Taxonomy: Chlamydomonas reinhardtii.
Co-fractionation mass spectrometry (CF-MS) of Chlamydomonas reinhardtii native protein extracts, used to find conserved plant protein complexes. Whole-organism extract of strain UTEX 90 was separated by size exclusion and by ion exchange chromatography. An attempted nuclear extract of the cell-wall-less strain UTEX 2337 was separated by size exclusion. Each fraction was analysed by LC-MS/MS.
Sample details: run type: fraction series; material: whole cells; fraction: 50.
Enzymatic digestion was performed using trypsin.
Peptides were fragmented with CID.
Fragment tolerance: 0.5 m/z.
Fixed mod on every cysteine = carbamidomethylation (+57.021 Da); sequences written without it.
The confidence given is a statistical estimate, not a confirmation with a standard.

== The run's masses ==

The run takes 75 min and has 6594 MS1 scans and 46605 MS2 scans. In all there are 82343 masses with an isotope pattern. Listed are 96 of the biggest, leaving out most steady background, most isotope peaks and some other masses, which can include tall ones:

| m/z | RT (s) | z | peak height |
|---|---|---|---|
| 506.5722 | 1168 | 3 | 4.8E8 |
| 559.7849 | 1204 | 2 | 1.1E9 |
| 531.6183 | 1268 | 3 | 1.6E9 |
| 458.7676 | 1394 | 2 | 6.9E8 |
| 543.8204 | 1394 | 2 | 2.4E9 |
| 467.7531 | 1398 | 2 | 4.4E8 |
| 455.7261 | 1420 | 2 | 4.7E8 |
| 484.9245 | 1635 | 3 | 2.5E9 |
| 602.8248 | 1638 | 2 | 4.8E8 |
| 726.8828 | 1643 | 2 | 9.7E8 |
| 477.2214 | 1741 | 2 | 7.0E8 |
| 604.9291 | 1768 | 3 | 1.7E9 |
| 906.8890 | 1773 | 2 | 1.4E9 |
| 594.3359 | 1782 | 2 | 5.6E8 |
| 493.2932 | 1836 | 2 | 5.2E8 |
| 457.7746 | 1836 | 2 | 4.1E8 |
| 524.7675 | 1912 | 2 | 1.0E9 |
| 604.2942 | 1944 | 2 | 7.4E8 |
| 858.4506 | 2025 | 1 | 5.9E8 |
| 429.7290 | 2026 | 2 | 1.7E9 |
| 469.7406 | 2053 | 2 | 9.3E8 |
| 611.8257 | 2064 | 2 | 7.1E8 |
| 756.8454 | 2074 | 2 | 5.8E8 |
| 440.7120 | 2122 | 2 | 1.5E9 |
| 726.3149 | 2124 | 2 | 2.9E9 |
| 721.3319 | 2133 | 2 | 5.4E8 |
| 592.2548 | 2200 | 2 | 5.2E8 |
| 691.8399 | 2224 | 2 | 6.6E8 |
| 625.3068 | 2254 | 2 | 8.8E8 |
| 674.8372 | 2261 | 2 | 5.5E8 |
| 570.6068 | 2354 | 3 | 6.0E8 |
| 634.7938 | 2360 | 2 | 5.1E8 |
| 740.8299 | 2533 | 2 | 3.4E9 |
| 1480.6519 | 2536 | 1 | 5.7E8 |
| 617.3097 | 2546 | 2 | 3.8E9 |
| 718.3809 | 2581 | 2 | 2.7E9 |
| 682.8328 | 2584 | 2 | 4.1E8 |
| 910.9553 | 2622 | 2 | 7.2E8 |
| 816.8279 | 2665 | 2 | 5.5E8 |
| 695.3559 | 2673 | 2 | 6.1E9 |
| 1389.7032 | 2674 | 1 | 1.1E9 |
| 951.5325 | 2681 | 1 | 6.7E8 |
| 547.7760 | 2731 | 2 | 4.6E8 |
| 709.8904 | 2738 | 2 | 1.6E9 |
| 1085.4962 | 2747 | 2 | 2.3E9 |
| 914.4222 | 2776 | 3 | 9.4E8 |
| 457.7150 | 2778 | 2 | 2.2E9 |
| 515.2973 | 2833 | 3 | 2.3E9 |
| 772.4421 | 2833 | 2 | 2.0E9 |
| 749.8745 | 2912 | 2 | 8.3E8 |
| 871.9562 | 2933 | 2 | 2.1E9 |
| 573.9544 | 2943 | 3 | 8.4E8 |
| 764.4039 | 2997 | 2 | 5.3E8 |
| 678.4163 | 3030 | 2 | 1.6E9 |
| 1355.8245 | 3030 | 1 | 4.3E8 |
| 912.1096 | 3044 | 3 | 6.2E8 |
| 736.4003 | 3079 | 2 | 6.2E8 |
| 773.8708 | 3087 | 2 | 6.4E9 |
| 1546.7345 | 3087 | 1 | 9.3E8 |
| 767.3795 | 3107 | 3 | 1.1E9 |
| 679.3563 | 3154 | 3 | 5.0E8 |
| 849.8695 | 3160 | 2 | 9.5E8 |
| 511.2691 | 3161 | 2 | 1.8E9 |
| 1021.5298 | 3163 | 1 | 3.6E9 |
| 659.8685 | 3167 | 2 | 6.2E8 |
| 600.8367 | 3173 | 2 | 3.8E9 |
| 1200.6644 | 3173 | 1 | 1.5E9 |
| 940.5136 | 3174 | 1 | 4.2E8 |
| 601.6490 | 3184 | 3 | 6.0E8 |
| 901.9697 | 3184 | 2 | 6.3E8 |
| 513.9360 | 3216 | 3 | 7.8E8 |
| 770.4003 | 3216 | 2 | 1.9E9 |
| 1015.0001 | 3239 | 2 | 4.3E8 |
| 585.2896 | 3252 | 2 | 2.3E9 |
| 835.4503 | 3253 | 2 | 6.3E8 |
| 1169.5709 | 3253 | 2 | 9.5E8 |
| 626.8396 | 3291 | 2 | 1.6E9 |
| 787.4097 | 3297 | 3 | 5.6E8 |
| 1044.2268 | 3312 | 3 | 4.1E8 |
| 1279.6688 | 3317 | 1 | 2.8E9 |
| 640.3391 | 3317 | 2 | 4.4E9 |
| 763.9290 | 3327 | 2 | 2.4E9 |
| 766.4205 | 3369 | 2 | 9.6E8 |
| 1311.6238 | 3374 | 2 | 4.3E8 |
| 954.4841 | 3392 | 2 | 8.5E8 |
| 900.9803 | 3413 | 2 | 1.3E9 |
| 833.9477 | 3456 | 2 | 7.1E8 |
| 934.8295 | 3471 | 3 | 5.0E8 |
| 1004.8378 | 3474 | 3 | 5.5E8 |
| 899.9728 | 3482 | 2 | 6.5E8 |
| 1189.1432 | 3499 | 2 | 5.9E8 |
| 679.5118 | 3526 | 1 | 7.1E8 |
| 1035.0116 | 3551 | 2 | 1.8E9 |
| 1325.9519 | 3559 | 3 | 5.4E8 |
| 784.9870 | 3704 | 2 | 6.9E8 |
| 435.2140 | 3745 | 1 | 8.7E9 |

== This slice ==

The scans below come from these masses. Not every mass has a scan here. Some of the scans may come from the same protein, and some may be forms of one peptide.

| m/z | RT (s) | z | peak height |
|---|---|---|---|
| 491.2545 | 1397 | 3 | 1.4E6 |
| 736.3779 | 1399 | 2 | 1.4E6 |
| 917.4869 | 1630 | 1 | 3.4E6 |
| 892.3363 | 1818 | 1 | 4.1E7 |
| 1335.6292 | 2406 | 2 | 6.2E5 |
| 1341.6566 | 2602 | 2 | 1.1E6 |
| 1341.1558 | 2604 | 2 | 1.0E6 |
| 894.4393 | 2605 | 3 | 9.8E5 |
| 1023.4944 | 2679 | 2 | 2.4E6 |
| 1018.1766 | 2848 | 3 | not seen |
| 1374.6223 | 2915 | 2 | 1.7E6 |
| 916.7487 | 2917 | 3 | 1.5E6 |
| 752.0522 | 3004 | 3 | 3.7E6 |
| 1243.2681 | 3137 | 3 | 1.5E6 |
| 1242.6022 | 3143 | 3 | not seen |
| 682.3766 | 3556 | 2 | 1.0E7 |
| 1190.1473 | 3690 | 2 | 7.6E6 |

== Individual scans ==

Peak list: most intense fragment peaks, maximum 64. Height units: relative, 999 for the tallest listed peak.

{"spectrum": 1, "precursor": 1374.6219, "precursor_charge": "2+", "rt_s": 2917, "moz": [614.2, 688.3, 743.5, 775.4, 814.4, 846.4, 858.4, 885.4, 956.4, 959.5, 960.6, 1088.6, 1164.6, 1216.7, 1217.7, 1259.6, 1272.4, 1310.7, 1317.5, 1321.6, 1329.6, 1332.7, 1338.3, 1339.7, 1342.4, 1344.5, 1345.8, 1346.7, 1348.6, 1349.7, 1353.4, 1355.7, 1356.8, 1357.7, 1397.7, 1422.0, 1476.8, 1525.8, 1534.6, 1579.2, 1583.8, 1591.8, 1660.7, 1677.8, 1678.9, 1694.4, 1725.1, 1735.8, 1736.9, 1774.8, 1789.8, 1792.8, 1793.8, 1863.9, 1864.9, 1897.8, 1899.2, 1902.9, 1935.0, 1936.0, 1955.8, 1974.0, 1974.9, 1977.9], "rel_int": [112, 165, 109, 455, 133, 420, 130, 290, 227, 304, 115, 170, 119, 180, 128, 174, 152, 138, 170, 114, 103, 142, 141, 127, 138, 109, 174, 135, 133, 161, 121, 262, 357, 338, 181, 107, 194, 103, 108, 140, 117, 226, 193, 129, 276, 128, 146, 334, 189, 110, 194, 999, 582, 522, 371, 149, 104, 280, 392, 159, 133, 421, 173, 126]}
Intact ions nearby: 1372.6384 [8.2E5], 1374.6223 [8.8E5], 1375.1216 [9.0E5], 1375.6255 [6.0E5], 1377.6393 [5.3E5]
Peak labels: 614.2 b7; 688.3 y7; 743.5 b8; 775.4 y8; 814.4 b9; 846.4 y9; 885.4 b10; 956.4 b11; 959.5 y10; 960.6 y10 13C; 1088.6 y11; 1216.7 y12; 1217.7 y12 13C; 1345.8 y13; 1346.7 y13 13C; 1476.8 y14; 1591.8 y15; 1660.7 b18; 1678.9 y16; 1735.8 y17; 1736.9 y17 13C; 1774.8 y18-H2O; 1789.8 b19; 1792.8 y18; 1793.8 y18 13C; 1863.9 y19; 1864.9 y19 13C; 1902.9 b20; 1935.0 y20; 1936.0 y20 13C; 1955.8 b21-H2O; 1974.0 b21; 1974.9 b21 13C
Hits: {"AAEAAEAEAAAGGSDMEQELASGSAVAQR": "firm, 99%"}

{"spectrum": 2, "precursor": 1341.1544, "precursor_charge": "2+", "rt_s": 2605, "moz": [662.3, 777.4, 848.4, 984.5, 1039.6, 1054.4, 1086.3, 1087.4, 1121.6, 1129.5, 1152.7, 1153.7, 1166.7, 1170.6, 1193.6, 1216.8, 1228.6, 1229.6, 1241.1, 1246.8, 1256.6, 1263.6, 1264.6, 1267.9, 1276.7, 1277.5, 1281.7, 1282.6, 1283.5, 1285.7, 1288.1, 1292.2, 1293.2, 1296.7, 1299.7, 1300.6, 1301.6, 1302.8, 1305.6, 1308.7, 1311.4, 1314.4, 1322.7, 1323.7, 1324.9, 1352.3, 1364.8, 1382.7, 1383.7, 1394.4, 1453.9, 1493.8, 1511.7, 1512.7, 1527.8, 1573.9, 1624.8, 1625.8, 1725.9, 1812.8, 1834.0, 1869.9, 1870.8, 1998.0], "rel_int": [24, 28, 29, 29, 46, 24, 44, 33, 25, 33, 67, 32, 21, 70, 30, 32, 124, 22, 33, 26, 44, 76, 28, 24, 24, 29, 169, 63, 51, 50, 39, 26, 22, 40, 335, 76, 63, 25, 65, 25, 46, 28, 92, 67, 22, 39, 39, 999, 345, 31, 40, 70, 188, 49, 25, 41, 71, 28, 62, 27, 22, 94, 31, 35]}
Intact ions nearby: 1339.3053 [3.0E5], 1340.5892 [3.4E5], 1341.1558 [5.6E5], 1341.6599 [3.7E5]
Peak labels: 662.3 y6; 777.4 y7; 848.4 y8; 1039.6 b13-H2O; 1152.7 b14-H2O; 1170.6 b14; 1228.6 y12; 1229.6 y12 13C; 1281.7 b15-H2O; 1285.7 y13; 1299.7 b15; 1300.6 b15 13C; 1364.8 y14-H2O; 1382.7 y14; 1383.7 y14 13C; 1453.9 b17; 1493.8 y15-H2O; 1511.7 y15; 1512.7 y15 13C; 1624.8 y16; 1625.8 y16 13C; 1725.9 y17; 1834.0 b21; 1869.9 y19; 1870.8 y19 13C; 1998.0 y20
Hits: {"VAGGGVTAAQGSTLEPGPPSVADDAVDSR": "good, 90%"}

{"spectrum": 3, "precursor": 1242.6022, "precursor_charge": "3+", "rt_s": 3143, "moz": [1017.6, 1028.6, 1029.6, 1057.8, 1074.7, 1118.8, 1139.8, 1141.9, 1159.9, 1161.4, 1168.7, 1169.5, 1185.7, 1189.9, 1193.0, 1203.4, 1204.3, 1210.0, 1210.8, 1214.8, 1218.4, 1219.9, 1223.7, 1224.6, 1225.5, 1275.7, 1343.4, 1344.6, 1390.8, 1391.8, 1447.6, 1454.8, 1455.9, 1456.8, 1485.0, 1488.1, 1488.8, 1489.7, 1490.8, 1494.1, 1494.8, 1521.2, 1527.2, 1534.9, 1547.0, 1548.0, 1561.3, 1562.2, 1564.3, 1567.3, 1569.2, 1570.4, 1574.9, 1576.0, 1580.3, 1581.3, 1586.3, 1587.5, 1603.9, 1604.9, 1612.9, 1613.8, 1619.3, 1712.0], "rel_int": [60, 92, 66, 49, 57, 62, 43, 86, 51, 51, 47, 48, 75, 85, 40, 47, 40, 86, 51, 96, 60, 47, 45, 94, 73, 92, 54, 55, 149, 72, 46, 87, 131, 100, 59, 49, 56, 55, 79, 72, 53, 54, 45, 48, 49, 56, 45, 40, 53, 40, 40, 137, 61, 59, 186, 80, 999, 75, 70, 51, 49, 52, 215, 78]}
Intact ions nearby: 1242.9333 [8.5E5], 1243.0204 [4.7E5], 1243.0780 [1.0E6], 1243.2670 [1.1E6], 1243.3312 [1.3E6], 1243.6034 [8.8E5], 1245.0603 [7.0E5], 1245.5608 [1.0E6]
Peak labels: 1074.7 y11; 1141.9 y37+++; 1275.7 y14; 1390.8 y15; 1391.8 y15 13C; 1455.9 y31++; 1490.8 b15; 1534.9 y33++; 1548.0 b16; 1570.4 y34++; 1603.9 y17; 1712.0 y37++
Hits: {"ATMPADATGPHVDLLGGFGGDAANVDGGSGTINSTVAGVR": "good, 90%"}

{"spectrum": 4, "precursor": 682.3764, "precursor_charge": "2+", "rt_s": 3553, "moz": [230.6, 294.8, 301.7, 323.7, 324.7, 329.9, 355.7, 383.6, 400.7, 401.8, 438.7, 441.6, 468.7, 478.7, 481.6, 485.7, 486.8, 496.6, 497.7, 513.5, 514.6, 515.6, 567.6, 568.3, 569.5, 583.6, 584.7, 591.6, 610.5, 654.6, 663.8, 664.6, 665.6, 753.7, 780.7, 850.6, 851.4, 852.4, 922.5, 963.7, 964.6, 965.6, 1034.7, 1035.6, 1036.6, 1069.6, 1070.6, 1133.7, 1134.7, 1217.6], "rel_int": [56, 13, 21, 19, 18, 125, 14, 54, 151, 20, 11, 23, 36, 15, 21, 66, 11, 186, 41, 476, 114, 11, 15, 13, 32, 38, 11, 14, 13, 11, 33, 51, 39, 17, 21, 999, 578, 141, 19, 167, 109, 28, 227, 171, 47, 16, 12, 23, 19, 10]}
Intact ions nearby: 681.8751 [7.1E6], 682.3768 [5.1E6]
Peak labels: 513.5 b5; 514.6 b5 13C; 583.6 y5; 584.7 y5 13C; 780.7 b8; 850.6 y8; 963.7 y9; 964.6 y9 13C; 1034.7 y10; 1035.6 y10 13C; 1133.7 y11; 1134.7 y11 13C
Hits: {"DNVALPGLAAFFK at M+1": "good, 90%", "AQQQLNPALAPGR": "speculative, 5%"}

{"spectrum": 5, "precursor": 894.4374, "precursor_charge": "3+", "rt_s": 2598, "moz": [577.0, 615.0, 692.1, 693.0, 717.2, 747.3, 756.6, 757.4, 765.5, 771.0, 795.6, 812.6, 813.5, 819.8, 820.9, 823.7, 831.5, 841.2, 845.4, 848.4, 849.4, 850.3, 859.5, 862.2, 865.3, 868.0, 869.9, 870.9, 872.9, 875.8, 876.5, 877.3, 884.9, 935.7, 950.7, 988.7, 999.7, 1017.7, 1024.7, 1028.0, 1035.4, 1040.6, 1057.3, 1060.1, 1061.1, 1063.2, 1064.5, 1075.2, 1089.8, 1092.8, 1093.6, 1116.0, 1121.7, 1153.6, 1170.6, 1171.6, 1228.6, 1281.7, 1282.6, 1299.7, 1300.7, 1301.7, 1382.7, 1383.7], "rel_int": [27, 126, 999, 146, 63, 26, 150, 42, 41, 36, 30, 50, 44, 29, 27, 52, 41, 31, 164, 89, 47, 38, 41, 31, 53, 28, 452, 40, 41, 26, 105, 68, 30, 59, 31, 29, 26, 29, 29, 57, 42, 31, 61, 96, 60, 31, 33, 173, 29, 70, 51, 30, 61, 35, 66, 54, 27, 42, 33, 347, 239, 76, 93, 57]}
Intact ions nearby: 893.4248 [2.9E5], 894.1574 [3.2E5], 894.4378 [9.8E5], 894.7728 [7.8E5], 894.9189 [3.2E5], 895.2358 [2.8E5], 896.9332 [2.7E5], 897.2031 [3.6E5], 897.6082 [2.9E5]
The same neutral mass as scan 2, at another charge and at about the same time. The peaks in common include scan 2's b15, y8, y12 and y14.
Peak labels: 615.0 y12++; 692.1 y14++; 756.6 y15++; 812.6 b10; 848.4 y8; 849.4 y8 13C; 868.0 b20++; 935.7 y19++; 1228.6 y12; 1281.7 b15-H2O; 1282.6 b15-H2O 13C; 1299.7 b15; 1300.7 b15 13C; 1382.7 y14; 1383.7 y14 13C
Hits: {"VAGGGVTAAQGSTLEPGPPSVADDAVDSR": "good, 90%"}

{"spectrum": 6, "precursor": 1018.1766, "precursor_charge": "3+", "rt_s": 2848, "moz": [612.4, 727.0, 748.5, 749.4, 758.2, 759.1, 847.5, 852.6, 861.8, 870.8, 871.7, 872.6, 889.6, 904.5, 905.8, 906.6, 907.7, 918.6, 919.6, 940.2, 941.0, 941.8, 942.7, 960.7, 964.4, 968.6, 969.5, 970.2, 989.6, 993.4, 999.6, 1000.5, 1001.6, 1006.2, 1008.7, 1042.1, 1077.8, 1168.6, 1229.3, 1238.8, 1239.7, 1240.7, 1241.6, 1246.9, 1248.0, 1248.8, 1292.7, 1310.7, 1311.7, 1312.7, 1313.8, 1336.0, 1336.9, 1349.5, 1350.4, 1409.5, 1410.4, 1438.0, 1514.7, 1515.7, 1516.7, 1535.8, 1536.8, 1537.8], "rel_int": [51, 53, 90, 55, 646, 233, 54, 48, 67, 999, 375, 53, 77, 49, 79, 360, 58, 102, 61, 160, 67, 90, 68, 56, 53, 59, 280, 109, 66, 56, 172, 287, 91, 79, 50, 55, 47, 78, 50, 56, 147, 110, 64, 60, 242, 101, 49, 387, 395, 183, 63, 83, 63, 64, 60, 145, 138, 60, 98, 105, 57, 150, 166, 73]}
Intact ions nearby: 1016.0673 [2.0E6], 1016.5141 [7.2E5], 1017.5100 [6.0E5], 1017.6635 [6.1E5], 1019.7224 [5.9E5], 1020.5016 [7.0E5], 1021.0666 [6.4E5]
Peak labels: 748.5 y8; 749.4 y8 13C; 758.2 y16++; 847.5 y9; 870.8 y18++; 918.6 y10; 919.6 y10 13C; 941.8 y20++; 968.6 b11; 989.6 y11; 1006.2 y21++; 1168.6 b13; 1239.7 b14; 1240.7 b14 13C; 1310.7 b15; 1311.7 b15 13C; 1514.7 y16; 1515.7 y16 13C; 1535.8 b17; 1536.8 b17 13C
Hits: {"AIGPSVTEAAAAEAAPQPPSDEAAVTAAGATTR at M+3": "good, 85%"}

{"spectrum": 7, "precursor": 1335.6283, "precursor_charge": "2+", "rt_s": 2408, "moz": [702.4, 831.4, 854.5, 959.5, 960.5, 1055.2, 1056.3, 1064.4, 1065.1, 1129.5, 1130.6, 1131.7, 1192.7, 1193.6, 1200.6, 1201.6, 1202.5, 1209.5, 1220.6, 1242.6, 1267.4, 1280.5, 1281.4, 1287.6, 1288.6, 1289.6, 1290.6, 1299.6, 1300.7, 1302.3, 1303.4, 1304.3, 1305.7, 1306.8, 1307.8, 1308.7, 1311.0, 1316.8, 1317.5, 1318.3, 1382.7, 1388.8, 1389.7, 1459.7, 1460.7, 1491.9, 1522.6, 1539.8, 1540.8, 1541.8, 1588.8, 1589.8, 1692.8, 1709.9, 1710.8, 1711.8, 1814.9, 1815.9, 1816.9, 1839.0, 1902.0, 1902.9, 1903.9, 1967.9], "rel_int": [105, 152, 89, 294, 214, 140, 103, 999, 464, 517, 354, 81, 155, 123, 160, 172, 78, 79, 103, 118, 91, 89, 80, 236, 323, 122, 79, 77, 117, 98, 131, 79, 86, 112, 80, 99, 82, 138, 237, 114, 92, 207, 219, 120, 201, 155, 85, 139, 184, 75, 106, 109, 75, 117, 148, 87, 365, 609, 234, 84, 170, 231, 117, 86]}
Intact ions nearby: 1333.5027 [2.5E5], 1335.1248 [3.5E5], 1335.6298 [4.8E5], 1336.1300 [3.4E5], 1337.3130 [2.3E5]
Peak labels: 702.4 y7; 831.4 y8; 854.5 b8; 959.5 y10; 960.5 y10 13C; 1064.4 y22++; 1129.5 y12; 1130.6 y12 13C; 1192.7 y24++ or b11-NH3; 1200.6 y13; 1209.5 b11; 1280.5 b12; 1281.4 b12 13C; 1287.6 y14; 1388.8 y15; 1389.7 y15 13C; 1459.7 y16; 1522.6 b15-NH3; 1539.8 b15; 1588.8 y17; 1589.8 y17 13C; 1692.8 b17-NH3; 1709.9 b17; 1710.8 b17 13C; 1814.9 y19; 1902.0 y20; 1902.9 y20 13C
Hits: {"GQVQEPQSPEEATSAGLGAEAEQAGAR at M+2": "fair, 80%", "GQVQEPQ[+0.9840]SPEEATSAGLGAEAEQAGAR at M+1": "speculative, 10%", "GQVQ[+0.9840]EPQSPEEATSAGLGAEAEQAGAR at M+1": "speculative, 5%"}

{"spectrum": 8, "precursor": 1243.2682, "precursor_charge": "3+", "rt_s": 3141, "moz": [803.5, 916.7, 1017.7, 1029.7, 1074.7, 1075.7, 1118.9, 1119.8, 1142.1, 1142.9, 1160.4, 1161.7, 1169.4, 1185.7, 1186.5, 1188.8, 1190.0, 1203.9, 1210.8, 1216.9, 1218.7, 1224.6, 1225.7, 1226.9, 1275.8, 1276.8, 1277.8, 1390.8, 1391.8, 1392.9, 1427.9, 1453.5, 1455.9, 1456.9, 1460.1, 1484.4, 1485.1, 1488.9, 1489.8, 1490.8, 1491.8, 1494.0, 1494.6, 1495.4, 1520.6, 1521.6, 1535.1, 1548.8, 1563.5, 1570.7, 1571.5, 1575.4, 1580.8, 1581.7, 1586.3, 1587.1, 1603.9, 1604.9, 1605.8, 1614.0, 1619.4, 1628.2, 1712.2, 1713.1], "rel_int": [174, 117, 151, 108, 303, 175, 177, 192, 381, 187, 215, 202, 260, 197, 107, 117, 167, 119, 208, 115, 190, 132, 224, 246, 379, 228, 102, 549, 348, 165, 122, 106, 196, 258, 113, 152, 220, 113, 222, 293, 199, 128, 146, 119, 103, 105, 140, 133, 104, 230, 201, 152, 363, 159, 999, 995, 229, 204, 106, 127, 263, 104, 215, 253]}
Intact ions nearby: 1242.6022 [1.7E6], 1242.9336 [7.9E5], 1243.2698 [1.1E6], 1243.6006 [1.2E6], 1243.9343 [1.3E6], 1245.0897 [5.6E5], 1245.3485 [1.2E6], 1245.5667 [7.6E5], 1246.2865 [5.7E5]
Peak labels: 803.5 y8; 916.7 y9; 1017.7 y10; 1074.7 y11; 1075.7 y11 13C; 1118.9 y25++ or b24++; 1161.7 y12; 1218.7 y13; 1275.8 y14; 1276.8 y14 13C; 1390.8 y15; 1391.8 y15 13C; 1455.9 y31++; 1484.4 y32++; 1489.8 y16; 1490.8 b15; 1491.8 b15 13C; 1535.1 y33++; 1570.7 y34++; 1603.9 y17; 1628.2 y35++; 1712.2 y37++
Hits: {"ATMPADATGPHVDLLGGFGGDAANVDGGSGTINSTVAGVR at M+2": "fair, 70%", "ATMPADATGPHVDLLGGFGGDAAN[+0.9840]VDGGSGTINSTVAGVR at M+1": "speculative, 20%"}

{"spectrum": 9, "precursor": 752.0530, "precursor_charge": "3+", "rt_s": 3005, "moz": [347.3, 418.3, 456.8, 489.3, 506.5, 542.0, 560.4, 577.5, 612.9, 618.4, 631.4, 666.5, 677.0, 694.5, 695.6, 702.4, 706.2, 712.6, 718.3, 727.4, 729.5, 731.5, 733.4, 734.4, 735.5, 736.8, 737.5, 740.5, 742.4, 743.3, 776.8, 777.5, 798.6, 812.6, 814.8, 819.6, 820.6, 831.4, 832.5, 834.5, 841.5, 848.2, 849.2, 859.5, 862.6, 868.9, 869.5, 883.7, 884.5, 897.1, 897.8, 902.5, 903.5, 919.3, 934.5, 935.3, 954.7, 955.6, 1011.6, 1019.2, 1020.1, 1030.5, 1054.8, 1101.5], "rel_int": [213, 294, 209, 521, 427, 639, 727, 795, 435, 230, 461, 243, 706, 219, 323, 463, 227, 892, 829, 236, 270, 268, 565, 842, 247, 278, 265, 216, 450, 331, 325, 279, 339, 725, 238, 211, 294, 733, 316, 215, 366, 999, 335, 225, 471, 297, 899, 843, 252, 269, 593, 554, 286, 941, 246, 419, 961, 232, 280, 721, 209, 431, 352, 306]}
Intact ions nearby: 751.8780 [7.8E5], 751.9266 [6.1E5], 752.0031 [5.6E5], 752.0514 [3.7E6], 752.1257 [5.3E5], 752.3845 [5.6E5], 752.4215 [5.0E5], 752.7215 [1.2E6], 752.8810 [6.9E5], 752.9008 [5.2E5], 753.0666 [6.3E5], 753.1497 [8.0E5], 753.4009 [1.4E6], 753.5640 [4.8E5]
Peak labels: 347.3 y3; 418.3 y4; 456.8 b10++; 489.3 y5; 506.5 b11++; 542.0 b12++; 560.4 y6; 577.5 b13++; 612.9 b14++; 631.4 y7; 677.0 b15++; 702.4 y8; 712.6 b16++; 776.8 b17++; 812.6 b18++; 831.4 y9; 832.5 y9 13C; 841.5 b9; 848.2 b19++; 883.7 b20++; 902.5 y10; 903.5 y10 13C; 919.3 b21++; 954.7 b22++; 1011.6 b11; 1019.2 b23++; 1030.5 y11; 1054.8 b24++; 1101.5 y12
Hits: {"AREEAAAAAAVAAAQAEAAAAAEAK": "firm, 99%"}

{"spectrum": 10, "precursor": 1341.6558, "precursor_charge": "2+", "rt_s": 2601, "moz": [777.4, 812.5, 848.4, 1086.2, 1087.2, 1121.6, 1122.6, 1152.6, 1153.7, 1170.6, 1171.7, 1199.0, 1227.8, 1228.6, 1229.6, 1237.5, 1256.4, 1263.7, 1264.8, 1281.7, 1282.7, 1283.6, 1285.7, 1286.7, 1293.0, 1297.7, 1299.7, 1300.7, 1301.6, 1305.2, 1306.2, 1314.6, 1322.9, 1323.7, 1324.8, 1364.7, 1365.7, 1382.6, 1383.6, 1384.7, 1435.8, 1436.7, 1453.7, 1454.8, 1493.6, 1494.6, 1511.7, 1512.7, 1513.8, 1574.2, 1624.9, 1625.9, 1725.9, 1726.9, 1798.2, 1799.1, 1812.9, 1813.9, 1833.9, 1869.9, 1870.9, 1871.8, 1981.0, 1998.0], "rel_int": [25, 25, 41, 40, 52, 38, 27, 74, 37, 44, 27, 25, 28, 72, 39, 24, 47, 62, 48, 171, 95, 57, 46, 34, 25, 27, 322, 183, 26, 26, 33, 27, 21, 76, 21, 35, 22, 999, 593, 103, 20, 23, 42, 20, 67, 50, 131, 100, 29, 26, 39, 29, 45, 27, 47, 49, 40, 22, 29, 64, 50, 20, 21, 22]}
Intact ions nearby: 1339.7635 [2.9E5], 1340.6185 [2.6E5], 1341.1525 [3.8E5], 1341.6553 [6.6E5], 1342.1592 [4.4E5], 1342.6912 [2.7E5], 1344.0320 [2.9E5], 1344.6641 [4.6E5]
Peak labels: 777.4 y7; 812.5 b10; 848.4 y8; 1152.6 b14-H2O; 1227.8 y26++; 1228.6 y12; 1229.6 y12 13C; 1281.7 b15-H2O; 1285.7 y13; 1286.7 y13 13C; 1299.7 b15; 1300.7 b15 13C; 1364.7 y14-H2O; 1382.6 y14; 1383.6 y14 13C; 1435.8 b17-H2O; 1436.7 b17-NH3; 1453.7 b17; 1454.8 b17 13C; 1493.6 y15-H2O; 1511.7 y15; 1512.7 y15 13C; 1624.9 y16; 1625.9 y16 13C; 1725.9 y17; 1726.9 y17 13C; 1812.9 y18; 1813.9 y18 13C; 1833.9 b21; 1869.9 y19; 1870.9 y19 13C; 1981.0 y20-NH3; 1998.0 y20
Hits: {"VAGGGVTAAQGSTLEPGPPSVADDAVDSR at M+1": "firm, 99%"}

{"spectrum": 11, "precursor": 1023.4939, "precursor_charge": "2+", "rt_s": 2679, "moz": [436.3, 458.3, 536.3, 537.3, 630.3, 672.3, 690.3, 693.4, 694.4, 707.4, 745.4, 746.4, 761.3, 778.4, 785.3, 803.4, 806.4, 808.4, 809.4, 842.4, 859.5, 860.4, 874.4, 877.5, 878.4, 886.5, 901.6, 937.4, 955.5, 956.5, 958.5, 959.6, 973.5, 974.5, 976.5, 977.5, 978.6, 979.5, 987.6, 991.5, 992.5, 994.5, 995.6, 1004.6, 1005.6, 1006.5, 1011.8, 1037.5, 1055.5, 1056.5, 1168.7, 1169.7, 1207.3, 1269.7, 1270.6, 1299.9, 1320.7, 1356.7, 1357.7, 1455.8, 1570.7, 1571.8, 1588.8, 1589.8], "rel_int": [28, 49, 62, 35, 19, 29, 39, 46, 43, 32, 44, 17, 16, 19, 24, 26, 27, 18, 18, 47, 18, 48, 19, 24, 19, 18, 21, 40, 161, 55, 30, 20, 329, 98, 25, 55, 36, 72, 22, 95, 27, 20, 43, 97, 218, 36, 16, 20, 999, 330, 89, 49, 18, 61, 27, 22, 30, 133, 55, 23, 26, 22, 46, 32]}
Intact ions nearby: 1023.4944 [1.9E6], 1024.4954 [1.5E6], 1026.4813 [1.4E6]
Peak labels: 458.3 y4; 630.3 y6; 672.3 b7-H2O; 690.3 b7; 745.4 y7; 746.4 y7 13C; 860.4 b9-H2O; 901.6 y9; 958.5 y10; 959.6 y10 13C; 973.5 b10-H2O; 974.5 b10-H2O 13C; 991.5 b10; 992.5 b10 13C; 1037.5 y11-H2O; 1055.5 y11; 1056.5 y11 13C; 1168.7 y12; 1169.7 y12 13C; 1269.7 y13; 1270.6 y13 13C; 1356.7 y14; 1357.7 y14 13C; 1455.8 y15; 1570.7 b17-H2O; 1571.8 b17-H2O 13C; 1588.8 b17; 1589.8 b17 13C
Hits: {"STAMEAVSTIPGGVDTAPEGR": "firm, 99%"}

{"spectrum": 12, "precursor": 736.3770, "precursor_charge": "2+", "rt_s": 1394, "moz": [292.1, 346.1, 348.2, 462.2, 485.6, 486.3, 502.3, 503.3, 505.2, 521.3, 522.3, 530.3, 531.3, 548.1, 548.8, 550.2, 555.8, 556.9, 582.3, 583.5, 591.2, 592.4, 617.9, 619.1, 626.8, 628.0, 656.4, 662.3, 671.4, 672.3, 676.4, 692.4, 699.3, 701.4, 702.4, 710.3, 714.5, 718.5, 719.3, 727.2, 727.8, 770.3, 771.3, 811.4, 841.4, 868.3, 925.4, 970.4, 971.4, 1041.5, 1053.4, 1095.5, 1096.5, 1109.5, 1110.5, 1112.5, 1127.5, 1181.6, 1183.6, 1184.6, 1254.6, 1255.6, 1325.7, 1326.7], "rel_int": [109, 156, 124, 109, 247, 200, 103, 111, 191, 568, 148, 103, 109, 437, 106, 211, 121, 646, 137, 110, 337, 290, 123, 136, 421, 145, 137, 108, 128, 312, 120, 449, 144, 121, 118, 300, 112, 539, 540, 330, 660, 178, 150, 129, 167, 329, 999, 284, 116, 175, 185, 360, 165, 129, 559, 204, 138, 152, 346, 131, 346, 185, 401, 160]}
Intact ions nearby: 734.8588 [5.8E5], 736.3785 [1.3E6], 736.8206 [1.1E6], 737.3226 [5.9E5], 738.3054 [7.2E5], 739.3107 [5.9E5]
Peak labels: 486.3 b4; 502.3 y6; 521.3 b11++; 556.9 b12++; 671.4 a7; 699.3 b7; 702.4 y8; 727.2 parent-H2O++; 770.3 b8; 841.4 b9; 970.4 b10; 971.4 b10 13C; 1041.5 b11; 1095.5 b12-NH3; 1096.5 b12-NH3 13C; 1112.5 b12; 1183.6 b13; 1184.6 b13 13C; 1254.6 b14; 1255.6 b14 13C; 1325.7 b15; 1326.7 b15 13C
Hits: {"AREEAAAAAEAAAAAK": "firm, 99%"}

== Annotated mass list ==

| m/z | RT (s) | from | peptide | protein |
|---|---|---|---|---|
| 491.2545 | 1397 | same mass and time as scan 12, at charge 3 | AREEAAAAAEAAAAAK | Vacuolar protein sorting-associated protein 54 (A0A2K3E109) |
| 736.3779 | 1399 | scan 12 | AREEAAAAAEAAAAAK | Vacuolar protein sorting-associated protein 54 (A0A2K3E109) |
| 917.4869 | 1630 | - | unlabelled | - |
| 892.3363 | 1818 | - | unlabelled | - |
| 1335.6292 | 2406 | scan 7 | GQVQEPQSPEEATSAGLGAEAEQAGAR at M+2 (uncertain) | Vacuolar protein sorting-associated protein 54 (A0A2K3E109) |
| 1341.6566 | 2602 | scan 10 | VAGGGVTAAQGSTLEPGPPSVADDAVDSR at M+1 | Vacuolar protein sorting-associated protein 54 (A0A2K3E109) |
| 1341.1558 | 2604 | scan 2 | VAGGGVTAAQGSTLEPGPPSVADDAVDSR | Vacuolar protein sorting-associated protein 54 (A0A2K3E109) |
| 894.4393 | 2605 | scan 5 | VAGGGVTAAQGSTLEPGPPSVADDAVDSR | Vacuolar protein sorting-associated protein 54 (A0A2K3E109) |
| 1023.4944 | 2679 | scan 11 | STAMEAVSTIPGGVDTAPEGR | Vacuolar protein sorting-associated protein 54 (A0A2K3E109) |
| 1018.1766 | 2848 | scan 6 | AIGPSVTEAAAAEAAPQPPSDEAAVTAAGATTR at M+3 | Vacuolar protein sorting-associated protein 54 (A0A2K3E109) |
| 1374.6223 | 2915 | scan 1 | AAEAAEAEAAAGGSDMEQELASGSAVAQR | Vacuolar protein sorting-associated protein 54 (A0A2K3E109) |
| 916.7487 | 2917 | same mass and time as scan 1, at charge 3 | AAEAAEAEAAAGGSDMEQELASGSAVAQR | Vacuolar protein sorting-associated protein 54 (A0A2K3E109) |
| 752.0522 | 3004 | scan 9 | AREEAAAAAAVAAAQAEAAAAAEAK | Vacuolar protein sorting-associated protein 54 (A0A2K3E109) |
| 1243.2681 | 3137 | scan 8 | ATMPADATGPHVDLLGGFGGDAANVDGGSGTINSTVAGVR at M+2 (uncertain) | Vacuolar protein sorting-associated protein 54 (A0A2K3E109) |
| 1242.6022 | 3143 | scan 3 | ATMPADATGPHVDLLGGFGGDAANVDGGSGTINSTVAGVR | Vacuolar protein sorting-associated protein 54 (A0A2K3E109) |
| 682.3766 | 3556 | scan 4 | DNVALPGLAAFFK at M+1 | - |
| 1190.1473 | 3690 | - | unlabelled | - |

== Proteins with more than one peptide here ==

- Scans 1, 2, 3, 5, 6, 7, 8, 9, 10, 11 and 12: 8 peptides of Vacuolar protein sorting-associated protein 54 (CHLRE_02g087551v5, A0A2K3E109). These scans cover residues 1288-1320, 1323-1372, 1544-1568, 1638-1653, 1875-1901, 1944-1972 and 2101-2140 of its 2212 residues.